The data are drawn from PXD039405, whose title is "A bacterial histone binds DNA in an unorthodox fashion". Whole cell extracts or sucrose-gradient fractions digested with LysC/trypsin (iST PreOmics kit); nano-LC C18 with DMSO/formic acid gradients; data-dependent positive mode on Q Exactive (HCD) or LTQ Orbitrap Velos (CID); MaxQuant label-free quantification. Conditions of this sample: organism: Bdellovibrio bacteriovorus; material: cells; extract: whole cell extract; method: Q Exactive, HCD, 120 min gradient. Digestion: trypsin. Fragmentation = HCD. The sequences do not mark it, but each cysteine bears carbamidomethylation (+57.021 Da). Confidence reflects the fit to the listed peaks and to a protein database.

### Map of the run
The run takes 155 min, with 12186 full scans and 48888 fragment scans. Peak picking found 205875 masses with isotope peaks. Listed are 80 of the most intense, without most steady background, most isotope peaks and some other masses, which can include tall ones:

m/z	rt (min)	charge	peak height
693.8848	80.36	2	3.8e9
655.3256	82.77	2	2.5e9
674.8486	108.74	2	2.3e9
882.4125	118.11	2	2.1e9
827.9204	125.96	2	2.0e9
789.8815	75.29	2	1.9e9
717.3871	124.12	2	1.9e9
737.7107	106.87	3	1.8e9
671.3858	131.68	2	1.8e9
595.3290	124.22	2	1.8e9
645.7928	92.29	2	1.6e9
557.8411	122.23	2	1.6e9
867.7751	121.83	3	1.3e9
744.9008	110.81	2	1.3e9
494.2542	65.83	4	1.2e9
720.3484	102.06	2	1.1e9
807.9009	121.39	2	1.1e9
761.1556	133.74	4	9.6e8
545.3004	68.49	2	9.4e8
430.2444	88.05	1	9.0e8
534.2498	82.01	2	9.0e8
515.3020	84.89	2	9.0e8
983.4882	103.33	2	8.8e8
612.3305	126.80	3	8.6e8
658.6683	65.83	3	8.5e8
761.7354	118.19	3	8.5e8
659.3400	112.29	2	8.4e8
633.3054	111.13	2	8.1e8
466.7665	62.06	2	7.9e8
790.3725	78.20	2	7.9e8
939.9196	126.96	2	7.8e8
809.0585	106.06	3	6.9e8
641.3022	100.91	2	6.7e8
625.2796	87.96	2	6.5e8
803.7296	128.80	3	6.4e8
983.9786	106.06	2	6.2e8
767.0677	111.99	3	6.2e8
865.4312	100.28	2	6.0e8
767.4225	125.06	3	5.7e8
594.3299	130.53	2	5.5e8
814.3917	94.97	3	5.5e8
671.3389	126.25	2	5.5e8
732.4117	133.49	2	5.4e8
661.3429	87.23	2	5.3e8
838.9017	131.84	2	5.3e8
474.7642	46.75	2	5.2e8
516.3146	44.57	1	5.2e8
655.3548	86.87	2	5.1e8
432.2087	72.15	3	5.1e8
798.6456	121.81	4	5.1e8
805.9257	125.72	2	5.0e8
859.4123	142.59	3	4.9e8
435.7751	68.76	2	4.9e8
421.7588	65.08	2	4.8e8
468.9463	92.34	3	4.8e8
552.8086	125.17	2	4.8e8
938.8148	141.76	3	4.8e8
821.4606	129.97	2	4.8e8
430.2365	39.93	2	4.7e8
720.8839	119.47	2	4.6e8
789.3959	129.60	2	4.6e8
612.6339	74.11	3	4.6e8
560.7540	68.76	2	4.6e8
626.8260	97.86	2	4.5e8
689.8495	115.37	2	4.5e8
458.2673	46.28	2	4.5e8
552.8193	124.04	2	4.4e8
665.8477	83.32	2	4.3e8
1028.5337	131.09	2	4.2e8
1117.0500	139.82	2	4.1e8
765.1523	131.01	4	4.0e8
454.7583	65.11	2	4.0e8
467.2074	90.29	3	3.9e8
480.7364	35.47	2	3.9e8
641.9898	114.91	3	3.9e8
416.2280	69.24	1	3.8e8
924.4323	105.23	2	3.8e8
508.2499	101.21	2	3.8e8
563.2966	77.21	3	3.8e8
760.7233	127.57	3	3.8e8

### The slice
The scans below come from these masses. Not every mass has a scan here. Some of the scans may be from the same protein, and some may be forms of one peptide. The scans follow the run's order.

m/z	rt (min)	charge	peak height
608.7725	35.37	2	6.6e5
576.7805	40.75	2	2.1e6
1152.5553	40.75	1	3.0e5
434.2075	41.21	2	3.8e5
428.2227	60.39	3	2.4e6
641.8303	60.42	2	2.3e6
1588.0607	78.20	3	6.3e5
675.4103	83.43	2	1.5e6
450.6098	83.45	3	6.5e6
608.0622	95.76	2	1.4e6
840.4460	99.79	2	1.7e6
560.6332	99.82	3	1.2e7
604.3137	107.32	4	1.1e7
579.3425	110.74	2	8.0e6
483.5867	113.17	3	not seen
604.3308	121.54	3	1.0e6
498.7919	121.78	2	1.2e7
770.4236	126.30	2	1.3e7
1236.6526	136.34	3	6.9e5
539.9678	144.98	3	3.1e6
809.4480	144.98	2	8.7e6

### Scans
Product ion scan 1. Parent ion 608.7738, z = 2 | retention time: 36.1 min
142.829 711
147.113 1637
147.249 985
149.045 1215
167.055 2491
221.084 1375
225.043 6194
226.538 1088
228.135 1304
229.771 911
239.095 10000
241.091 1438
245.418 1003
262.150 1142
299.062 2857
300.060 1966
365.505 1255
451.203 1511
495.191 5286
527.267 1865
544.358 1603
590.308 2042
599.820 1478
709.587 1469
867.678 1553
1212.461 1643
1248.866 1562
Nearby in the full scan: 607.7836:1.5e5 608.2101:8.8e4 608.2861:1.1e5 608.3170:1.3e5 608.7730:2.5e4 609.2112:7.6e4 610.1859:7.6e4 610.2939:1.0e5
Peaks accounted for: none
Peptide call: not identified

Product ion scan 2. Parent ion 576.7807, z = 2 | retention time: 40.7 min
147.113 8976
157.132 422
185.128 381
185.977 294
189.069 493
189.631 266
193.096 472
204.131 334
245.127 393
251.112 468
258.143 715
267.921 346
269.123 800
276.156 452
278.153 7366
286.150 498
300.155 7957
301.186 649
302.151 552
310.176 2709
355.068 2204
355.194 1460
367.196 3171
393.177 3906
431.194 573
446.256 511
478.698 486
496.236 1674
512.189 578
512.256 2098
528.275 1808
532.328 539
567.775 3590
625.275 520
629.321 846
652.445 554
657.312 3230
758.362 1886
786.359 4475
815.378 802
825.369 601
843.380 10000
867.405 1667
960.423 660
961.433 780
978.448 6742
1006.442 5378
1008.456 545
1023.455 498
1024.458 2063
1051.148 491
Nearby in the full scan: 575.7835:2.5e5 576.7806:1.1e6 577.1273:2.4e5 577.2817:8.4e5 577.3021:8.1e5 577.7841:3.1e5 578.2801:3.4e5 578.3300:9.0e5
Peaks accounted for: y1 at 147.113; b2-NH3 at 269.123; b2 at 286.150; y2 at 310.176; y3 at 367.196; y4 at 496.236; y8++ at 512.256; b4 at 528.275; prec-H2O++ at 567.775; y5 at 625.275; a5 at 629.321; b5 at 657.312; a6 at 758.362; b6 at 786.359; b7-H2O at 825.369; b7 at 843.380; y7 at 867.405; a8 at 978.448; b8 at 1006.442
Peptide call: ERLEEEGYK (very strong, 99%)

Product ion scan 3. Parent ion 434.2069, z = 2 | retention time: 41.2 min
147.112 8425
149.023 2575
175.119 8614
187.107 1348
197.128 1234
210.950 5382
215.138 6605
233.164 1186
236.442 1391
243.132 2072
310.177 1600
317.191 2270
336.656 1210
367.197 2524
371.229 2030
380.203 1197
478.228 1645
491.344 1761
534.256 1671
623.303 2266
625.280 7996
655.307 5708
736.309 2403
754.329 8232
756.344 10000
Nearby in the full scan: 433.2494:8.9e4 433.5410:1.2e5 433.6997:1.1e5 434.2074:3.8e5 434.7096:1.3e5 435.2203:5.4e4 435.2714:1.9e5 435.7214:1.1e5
Compared with scan 2, the neutral mass is about 285.15 Da lighter. The peaks in common include scan 2's y1, y2, y3 and y5. Moved by the same mass: scan 2's b4 to 243.132 (b2 here).
Peaks accounted for: y1 at 147.112; a2 at 215.138; b2 at 243.132; y2 at 310.177; y3 at 367.197; y4-H2O at 478.228; y5 at 625.280; y6-H2O at 736.309; y6 at 754.329
Peptide call: LEEEGYK (strong, 90%)

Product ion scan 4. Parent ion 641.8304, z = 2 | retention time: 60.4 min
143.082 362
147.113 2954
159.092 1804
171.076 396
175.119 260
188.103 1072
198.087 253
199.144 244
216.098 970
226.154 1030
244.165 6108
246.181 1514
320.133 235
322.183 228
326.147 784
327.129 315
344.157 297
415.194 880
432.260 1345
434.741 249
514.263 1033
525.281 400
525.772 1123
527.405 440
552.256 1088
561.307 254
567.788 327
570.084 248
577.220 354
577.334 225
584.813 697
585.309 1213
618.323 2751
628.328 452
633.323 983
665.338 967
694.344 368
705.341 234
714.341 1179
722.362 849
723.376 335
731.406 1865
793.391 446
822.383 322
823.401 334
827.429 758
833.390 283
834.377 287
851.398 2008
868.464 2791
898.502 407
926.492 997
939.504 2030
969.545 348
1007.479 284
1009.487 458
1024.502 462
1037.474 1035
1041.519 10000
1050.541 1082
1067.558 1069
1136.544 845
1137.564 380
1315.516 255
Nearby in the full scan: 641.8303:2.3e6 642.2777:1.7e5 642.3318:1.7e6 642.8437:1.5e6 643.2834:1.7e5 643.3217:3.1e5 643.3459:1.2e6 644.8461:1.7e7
Peaks accounted for: y1 at 147.113; W immonium at 159.092; a2 at 188.103; b2-H2O at 198.087; b2 at 216.098; y2 at 246.181; b3-H2O at 326.147; b3-NH3 at 327.129; b3 at 344.157; b4 at 415.194; y3 at 432.260; y7++ at 434.741; y9-H2O++ at 525.281; y9-NH3++ at 525.772; b5 at 552.256; y4 at 561.307; y10++ at 584.813; y5 at 618.323; prec-NH3++ at 633.323; b6 at 665.338; b7-NH3 at 705.341; b7 at 722.362; y6 at 731.406; a8 at 823.401; b8-H2O at 833.390; b8-NH3 at 834.377; b8 at 851.398; y7 at 868.464; y8 at 939.504; a9 at 1009.487; b9 at 1037.474; y9-NH3 at 1050.541; y9 at 1067.558; b10 at 1136.544
Peptide call: NTQAHLGEWVK (very strong, 99%)

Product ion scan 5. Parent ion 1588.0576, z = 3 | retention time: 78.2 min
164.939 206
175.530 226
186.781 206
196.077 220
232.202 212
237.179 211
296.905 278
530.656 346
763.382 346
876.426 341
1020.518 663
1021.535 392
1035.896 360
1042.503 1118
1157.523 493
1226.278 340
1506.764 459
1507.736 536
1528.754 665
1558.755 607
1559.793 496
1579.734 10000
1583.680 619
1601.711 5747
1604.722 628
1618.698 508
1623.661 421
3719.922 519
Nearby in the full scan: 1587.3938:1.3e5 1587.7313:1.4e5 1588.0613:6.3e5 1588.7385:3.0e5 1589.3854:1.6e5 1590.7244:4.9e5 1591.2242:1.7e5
Peaks accounted for: none
Peptide call: no peptide assigned

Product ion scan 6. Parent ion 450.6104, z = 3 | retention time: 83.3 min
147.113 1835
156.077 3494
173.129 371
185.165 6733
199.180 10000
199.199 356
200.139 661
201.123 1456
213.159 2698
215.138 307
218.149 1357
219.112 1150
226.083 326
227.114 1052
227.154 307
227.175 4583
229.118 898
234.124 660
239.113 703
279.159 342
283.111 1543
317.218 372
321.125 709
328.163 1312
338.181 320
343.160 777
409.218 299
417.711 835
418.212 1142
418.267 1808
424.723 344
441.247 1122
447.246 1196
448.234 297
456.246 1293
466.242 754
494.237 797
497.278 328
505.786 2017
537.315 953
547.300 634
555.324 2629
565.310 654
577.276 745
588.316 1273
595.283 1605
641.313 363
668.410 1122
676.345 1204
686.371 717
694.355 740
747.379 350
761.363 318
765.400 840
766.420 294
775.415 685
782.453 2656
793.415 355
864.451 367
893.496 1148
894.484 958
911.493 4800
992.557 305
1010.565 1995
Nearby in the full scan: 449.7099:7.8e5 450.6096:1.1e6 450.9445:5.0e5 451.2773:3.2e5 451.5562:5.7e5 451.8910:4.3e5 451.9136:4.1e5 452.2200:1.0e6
Peaks accounted for: y1 at 147.113; internal LV-CO at 185.165; a2 at 199.180; y2-H2O at 200.139; y2-NH3 at 201.123; internal LV at 213.159; y2 at 218.149; b2 at 227.175; internal VE at 229.118; internal HT at 239.113; y3 at 317.218; internal HTV at 338.181; internal VEN at 343.160; internal HTVA at 409.218; y4 at 418.267; y8-H2O++ at 447.246; y8++ at 456.246; internal NIHT at 466.242; internal ENIH at 494.237; y9-NH3++ at 497.278; y9++ at 505.786; y5-H2O at 537.315; y5 at 555.324; y6 at 668.410; y7 at 782.453; y8 at 911.493; y9-H2O at 992.557; y9 at 1010.565
Peptide call: ILLVENIHTVAK (very strong, 99%)

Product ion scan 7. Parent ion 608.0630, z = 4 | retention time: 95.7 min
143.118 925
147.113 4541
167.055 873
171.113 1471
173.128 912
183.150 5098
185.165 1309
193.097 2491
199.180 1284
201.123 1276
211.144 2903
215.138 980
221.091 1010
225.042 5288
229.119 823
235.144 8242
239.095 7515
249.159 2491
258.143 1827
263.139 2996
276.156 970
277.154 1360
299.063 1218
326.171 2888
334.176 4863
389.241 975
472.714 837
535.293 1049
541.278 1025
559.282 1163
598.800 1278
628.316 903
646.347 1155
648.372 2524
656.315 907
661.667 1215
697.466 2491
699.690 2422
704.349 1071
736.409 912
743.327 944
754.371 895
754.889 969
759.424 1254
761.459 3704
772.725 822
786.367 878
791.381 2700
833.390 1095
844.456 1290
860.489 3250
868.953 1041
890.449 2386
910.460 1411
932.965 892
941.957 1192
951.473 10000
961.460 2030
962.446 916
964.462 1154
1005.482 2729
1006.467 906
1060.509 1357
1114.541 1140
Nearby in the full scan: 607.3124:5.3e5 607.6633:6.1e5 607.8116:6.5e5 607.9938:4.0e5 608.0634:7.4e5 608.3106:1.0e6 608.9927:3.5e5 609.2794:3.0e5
Peaks accounted for: a2 at 143.118; y1 at 147.113; b2 at 171.113; y2-H2O at 258.143; y2 at 276.156; b3 at 334.176; y3 at 389.241; y6 at 646.347; y14++ at 754.371; y7 at 759.424; y17++ at 941.957
Peptide call: IGYLVM[Oxidation]DLHSSQAHTLAADIEK via the M+1 peak (strong, 90%)

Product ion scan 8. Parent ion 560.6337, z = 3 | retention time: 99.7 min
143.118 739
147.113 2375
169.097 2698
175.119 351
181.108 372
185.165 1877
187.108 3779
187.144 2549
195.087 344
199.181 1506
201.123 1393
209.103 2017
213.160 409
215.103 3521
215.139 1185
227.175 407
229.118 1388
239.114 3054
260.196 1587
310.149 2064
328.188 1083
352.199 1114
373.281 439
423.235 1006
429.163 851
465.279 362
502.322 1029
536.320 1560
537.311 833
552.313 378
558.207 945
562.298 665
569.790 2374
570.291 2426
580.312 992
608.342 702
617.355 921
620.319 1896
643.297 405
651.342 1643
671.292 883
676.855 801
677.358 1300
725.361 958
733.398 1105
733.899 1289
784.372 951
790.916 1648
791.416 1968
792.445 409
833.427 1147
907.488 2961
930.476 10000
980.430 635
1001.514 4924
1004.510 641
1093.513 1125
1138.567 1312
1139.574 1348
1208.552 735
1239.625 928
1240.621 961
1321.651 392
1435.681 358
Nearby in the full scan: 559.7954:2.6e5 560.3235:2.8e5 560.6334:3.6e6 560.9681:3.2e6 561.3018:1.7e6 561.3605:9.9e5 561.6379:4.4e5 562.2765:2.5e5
Peaks accounted for: y1 at 147.113; internal AP at 169.097; internal HA-CO at 181.108; a2 at 187.108; y3++ at 187.144; internal LI-CO at 199.181; internal DL-CO at 201.123; internal HA at 209.103; b2 at 215.103; internal IT at 215.139; internal LI at 227.175; internal DL at 229.118; internal TH at 239.114; y2 at 260.196; internal THA at 310.149; b3 at 328.188; internal ITH at 352.199; y3 at 373.281; internal ITHA at 423.235; internal PSED at 429.163; internal LITH at 465.279; y4 at 502.322; internal PSEDE at 558.207; y10++ at 569.790; y10++ iso1 at 570.291; y5 at 617.355; y11++ at 620.319; internal PSEDEL at 671.292; y12++ at 676.855; y12++ iso1 at 677.358; y13++ at 733.398; y13++ iso1 at 733.899; y14++ at 790.916; y14++ iso1 at 791.416; y7 at 833.427; y8 at 930.476; y9 at 1001.514; y10 at 1138.567; y10 iso1 at 1139.574; y11 at 1239.625; y11 iso1 at 1240.621
Peptide call: VDLITHAPSEDELLK (very strong, 99%)

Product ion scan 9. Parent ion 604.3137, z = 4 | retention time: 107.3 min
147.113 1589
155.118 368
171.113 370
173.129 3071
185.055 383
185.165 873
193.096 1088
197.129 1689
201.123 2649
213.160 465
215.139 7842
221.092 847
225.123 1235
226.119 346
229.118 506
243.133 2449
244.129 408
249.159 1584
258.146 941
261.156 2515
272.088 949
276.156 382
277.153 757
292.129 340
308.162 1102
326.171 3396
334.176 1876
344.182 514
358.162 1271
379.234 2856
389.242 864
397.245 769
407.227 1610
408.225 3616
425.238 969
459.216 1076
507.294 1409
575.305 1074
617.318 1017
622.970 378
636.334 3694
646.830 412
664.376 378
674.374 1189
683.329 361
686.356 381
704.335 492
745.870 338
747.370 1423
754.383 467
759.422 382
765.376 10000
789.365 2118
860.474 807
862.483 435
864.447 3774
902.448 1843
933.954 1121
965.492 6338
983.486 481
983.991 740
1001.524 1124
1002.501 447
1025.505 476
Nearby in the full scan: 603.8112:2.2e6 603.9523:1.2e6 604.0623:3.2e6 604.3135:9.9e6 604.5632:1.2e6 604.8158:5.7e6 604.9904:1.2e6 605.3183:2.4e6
Peaks accounted for: y1 at 147.113; b2 at 171.113; y2-H2O at 258.146; y2 at 276.156; b3 at 334.176; y3 at 389.242; y5 at 575.305; y17+++ at 622.970; y14-NH3++ at 745.870; y14++ at 754.383; y7 at 759.422; y8 at 860.474; y17++ at 933.954; y18++ at 983.486; y18++ iso1 at 983.991
Peptide call: IGYLVMDLHSSQAHTLAADIEK via the M+2 peak (strong, 90%)

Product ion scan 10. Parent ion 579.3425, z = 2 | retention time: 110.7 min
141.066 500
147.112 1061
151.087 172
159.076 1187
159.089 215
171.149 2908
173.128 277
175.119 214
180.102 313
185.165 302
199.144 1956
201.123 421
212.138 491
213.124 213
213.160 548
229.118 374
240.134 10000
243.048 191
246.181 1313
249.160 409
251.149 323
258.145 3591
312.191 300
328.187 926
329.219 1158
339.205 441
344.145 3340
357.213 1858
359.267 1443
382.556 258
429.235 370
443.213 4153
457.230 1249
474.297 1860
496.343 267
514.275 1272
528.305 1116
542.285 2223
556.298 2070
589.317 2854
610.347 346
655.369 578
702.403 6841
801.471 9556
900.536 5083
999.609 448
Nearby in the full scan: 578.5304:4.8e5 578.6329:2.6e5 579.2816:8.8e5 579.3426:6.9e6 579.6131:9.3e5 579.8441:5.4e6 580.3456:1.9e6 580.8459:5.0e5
Peaks accounted for: b2-H2O at 141.066; y1 at 147.112; b2 at 159.076; internal VV-CO at 171.149; internal TV-CO at 173.128; internal VI-CO at 185.165; internal VV at 199.144; internal TV at 201.123; internal VI at 213.160; internal ID at 229.118; b3-H2O at 240.134; y2 at 246.181; b3 at 258.145; internal VID at 328.187; a4 at 329.219; b4-H2O at 339.205; internal IDD at 344.145; b4 at 357.213; y3 at 359.267; internal VIDD at 443.213; internal IDDL at 457.230; y4 at 474.297; y5 at 589.317; y6 at 702.403; y7 at 801.471; y8 at 900.536; y9 at 999.609
Peptide call: GTVVVIDDLVK (very strong, 99%)

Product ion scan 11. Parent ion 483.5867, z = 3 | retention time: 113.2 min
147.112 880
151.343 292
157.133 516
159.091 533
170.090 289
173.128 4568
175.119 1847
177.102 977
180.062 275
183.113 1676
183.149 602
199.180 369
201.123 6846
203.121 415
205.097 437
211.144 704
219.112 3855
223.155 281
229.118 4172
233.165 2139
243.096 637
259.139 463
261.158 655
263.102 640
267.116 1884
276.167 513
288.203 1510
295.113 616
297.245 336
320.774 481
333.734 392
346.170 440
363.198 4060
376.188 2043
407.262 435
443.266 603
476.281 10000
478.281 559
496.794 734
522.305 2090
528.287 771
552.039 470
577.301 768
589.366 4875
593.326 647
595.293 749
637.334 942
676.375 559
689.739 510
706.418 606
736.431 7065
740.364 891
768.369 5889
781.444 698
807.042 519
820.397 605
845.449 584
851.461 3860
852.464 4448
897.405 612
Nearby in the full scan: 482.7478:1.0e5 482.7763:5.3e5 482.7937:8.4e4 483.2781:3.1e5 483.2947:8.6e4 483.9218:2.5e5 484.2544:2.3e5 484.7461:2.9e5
Peaks accounted for: none
Peptide call: unassigned
Several fragments fit a peptide of similar m/z: LDFLLSTR (2+), giving y1 at 175.119; b2 at 229.118; y2 at 276.167; y3 at 363.198; b3 at 376.188; y4 at 476.281; y5 at 589.366; y6 at 736.431; y7 at 851.461

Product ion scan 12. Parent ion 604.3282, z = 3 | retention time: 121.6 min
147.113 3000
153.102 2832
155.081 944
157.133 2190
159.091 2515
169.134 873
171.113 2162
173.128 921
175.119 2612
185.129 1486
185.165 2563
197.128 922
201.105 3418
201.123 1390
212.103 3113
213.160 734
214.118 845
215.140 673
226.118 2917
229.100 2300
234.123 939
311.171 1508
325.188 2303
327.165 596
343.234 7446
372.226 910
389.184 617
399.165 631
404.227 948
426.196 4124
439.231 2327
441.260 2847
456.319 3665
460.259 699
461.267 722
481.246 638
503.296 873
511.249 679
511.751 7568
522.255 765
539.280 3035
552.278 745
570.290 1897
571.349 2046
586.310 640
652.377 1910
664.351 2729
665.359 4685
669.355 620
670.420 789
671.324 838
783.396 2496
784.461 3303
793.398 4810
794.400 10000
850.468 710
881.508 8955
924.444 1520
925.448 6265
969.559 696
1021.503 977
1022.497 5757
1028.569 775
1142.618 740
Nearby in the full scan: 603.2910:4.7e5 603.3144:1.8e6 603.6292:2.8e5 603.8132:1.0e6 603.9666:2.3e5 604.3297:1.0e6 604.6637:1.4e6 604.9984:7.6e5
Peaks accounted for: y1 at 147.113; b2-H2O at 153.102; b2 at 171.113; internal PGA at 226.118; internal PNV at 311.171; internal PGAV at 325.188; b4-H2O at 327.165; y3 at 343.234; internal PNVD at 426.196; internal PGAVN at 439.231; y8++ at 441.260; y4 at 456.319; b6-H2O at 481.246; internal PNVDL at 539.280; b7-H2O at 552.278; b7 at 570.290; y5 at 571.349; b8 at 669.355; y6 at 670.420; b9 at 783.396; y7 at 784.461; y8 at 881.508; y9 at 1028.569; y10 at 1142.618
Peptide call: IGSSPGAVNFPNVDLPVK (very strong, 99%)

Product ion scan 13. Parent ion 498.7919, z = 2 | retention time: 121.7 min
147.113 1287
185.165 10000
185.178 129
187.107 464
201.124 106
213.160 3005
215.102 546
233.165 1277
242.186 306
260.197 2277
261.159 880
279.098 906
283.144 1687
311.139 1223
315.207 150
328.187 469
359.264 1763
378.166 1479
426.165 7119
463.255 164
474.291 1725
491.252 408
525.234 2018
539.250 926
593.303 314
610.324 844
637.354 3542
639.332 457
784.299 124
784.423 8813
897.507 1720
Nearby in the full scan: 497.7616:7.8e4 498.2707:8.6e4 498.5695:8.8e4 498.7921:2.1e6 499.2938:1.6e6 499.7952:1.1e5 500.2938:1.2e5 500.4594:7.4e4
Peaks accounted for: y1 at 147.113; a2 at 185.165; internal DV-CO at 187.107; b2 at 213.160; internal DV at 215.102; internal LF-CO at 233.165; y2-H2O at 242.186; y2 at 260.197; internal LF at 261.159; internal YD at 279.098; internal FY-CO at 283.144; internal FY at 311.139; internal DVL at 328.187; y3 at 359.264; internal YDV at 378.166; internal FYD at 426.165; y4 at 474.291; internal YDVL at 491.252; internal FYDV at 525.234; internal LFYD at 539.250; y5 at 637.354; y6 at 784.423; y7 at 897.507
Peptide call: VLFYDVLK (very strong, 99%)

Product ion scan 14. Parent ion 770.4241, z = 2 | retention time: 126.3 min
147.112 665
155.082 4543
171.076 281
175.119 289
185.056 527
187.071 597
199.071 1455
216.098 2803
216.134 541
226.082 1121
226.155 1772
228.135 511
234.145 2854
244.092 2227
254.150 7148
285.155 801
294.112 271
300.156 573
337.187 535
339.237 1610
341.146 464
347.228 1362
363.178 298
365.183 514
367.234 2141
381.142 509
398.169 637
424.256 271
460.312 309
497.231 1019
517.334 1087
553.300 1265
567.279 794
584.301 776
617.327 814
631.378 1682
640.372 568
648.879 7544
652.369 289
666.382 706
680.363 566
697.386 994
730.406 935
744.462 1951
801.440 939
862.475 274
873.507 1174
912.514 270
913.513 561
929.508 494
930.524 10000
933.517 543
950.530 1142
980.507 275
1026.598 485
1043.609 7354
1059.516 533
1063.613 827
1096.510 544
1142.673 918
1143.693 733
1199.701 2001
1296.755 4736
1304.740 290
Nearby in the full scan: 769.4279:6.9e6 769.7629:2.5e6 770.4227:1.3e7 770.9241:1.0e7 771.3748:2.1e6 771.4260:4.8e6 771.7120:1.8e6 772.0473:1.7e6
Peaks accounted for: y1 at 147.112; internal PG at 155.082; internal GE at 187.071; a2 at 216.098; y2-H2O at 216.134; b2-H2O at 226.082; internal IN at 228.135; y2 at 234.145; b2 at 244.092; internal PGV at 254.150; internal ING at 285.155; internal LGE at 300.156; b3 at 341.146; y3 at 347.228; internal PGVL at 367.234; b4-NH3 at 381.142; b4 at 398.169; internal PGVLG at 424.256; y4 at 460.312; b5 at 497.231; y5 at 517.334; internal PGVLGE at 553.300; y6 at 631.378; y13-NH3++ at 640.372; y13++ at 648.879; y7 at 744.462; y8 at 873.507; y9-H2O at 912.514; y9 at 930.524; y10 at 1043.609; y11 at 1142.673; y12 at 1199.701; y13 at 1296.755
Peptide call: NEPGVLGEINGLISK (very strong, 99%)

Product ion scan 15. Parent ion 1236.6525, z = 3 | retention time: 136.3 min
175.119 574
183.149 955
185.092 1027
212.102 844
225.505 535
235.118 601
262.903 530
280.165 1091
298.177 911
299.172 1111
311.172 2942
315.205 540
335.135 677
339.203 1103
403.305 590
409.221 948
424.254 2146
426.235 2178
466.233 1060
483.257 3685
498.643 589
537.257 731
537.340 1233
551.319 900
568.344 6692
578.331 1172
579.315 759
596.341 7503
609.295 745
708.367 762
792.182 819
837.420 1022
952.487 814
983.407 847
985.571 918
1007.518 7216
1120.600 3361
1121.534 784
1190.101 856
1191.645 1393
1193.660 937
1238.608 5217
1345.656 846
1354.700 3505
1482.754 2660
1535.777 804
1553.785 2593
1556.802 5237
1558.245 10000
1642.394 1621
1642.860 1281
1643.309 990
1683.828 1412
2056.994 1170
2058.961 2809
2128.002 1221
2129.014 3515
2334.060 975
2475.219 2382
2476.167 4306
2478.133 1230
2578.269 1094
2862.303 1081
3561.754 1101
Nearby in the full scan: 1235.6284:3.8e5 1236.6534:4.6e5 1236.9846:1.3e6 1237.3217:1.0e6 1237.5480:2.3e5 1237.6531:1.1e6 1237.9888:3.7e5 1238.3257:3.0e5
Peaks accounted for: y1 at 175.119; b2 at 185.092; internal PN at 212.102; internal PH at 235.118; b3-H2O at 280.165; b3 at 298.177; internal LQG at 299.172; internal PNV at 311.172; internal PLQ at 339.203; y3 at 409.221; internal IPNV at 424.254; b4 at 426.235; b5-NH3 at 466.233; b5 at 483.257; internal PNVIL at 537.340; a6 at 568.344; b6-H2O at 578.331; b6-NH3 at 579.315; b6 at 596.341; y5 at 609.295; y6 at 708.367; y7 at 837.420; y9 at 1007.518; y10 at 1120.600; y11 at 1191.645; y12 at 1354.700; y13 at 1482.754; y14-H2O at 1535.777; y14 at 1553.785; y29++ at 1556.802; y19 at 2056.994; y20 at 2128.002; y23 at 2475.219
Peptide call: SPLQGIPNVILTPHIAGSTEEAQYAIGLEVAESFR (very strong, 99%)

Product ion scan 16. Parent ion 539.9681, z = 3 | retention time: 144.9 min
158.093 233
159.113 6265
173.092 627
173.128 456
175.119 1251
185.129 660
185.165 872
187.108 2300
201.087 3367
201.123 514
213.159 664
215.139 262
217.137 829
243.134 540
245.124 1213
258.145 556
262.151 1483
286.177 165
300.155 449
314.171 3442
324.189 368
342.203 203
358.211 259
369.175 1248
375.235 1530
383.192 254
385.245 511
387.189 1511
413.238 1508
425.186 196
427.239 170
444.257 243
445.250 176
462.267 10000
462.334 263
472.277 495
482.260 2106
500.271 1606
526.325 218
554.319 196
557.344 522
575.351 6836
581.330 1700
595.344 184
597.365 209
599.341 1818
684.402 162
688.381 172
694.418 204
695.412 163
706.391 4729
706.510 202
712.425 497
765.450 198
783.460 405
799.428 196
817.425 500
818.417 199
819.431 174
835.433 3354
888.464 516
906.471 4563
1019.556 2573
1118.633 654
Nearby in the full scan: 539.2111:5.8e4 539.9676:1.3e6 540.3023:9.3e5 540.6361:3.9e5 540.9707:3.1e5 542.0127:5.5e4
Peaks accounted for: y1-NH3 at 158.093; a2 at 159.113; internal AE-CO at 173.092; internal IS-CO at 173.128; y1 at 175.119; internal IA at 185.129; internal LV-CO at 185.165; b2 at 187.108; internal AE at 201.087; internal IS at 201.123; internal LV at 213.159; internal EL-CO at 215.139; internal EL at 243.134; y2-NH3 at 245.124; b3 at 258.145; y2 at 262.151; internal VAE at 300.155; internal AEL at 314.171; internal ELV-H2O at 324.189; internal ELV at 342.203; y3-NH3 at 358.211; b4-H2O at 369.175; y3 at 375.235; b4 at 387.189; internal VAEL at 413.238; y4-H2O at 444.257; internal MISL at 445.250; y4 at 462.267; a5 at 472.277; b5-H2O at 482.260; b5 at 500.271; y5-H2O at 557.344; y5 at 575.351; b6-H2O at 581.330; b6 at 599.341; y6-H2O at 688.381; b7-H2O at 694.418; y6 at 706.391; b7 at 712.425; b8-H2O at 765.450; b8 at 783.460; y7-H2O at 817.425; y7 at 835.433; y8-H2O at 888.464; y8 at 906.471; y9 at 1019.556; y10 at 1118.633
Peptide call: SVAELVIAEMISLSR (very strong, 99%)

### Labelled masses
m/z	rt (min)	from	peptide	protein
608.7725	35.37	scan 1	no label	-
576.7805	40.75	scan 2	ERLEEEGYK	serA
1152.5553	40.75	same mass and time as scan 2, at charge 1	ERLEEEGYK	serA
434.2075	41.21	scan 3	LEEEGYK	serA
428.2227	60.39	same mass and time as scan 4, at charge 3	NTQAHLGEWVK	serA
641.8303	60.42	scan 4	NTQAHLGEWVK	serA
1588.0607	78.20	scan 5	no label	-
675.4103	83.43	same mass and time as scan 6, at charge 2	ILLVENIHTVAK	serA
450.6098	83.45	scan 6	ILLVENIHTVAK	serA
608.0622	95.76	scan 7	IGYLVM[Oxidation]DLHSSQAHTLAADIEK via the M+1 peak	serA
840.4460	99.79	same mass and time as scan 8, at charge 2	VDLITHAPSEDELLK	serA
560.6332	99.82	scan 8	VDLITHAPSEDELLK	serA
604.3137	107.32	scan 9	IGYLVMDLHSSQAHTLAADIEK via the M+2 peak	serA
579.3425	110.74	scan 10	GTVVVIDDLVK	serA
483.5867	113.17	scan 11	no label	-
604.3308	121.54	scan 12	IGSSPGAVNFPNVDLPVK	serA
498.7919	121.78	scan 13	VLFYDVLK	serA
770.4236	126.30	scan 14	NEPGVLGEINGLISK	serA
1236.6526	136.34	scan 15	SPLQGIPNVILTPHIAGSTEEAQYAIGLEVAESFR	serA
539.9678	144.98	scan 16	SVAELVIAEMISLSR	serA
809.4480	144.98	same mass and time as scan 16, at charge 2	SVAELVIAEMISLSR	serA

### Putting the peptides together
- Scans 2, 3, 4, 6, 7, 8, 9, 10, 12, 13, 14, 15 and 16: 12 peptides of D-3-phosphoglycerate dehydrogenase (serA, Q6MJ91). These scans cover residues 6-41, 103-117, 123-133, 169-176, 233-243, 271-305, 310-327, 339-353 and 369-390 of its 401 residues.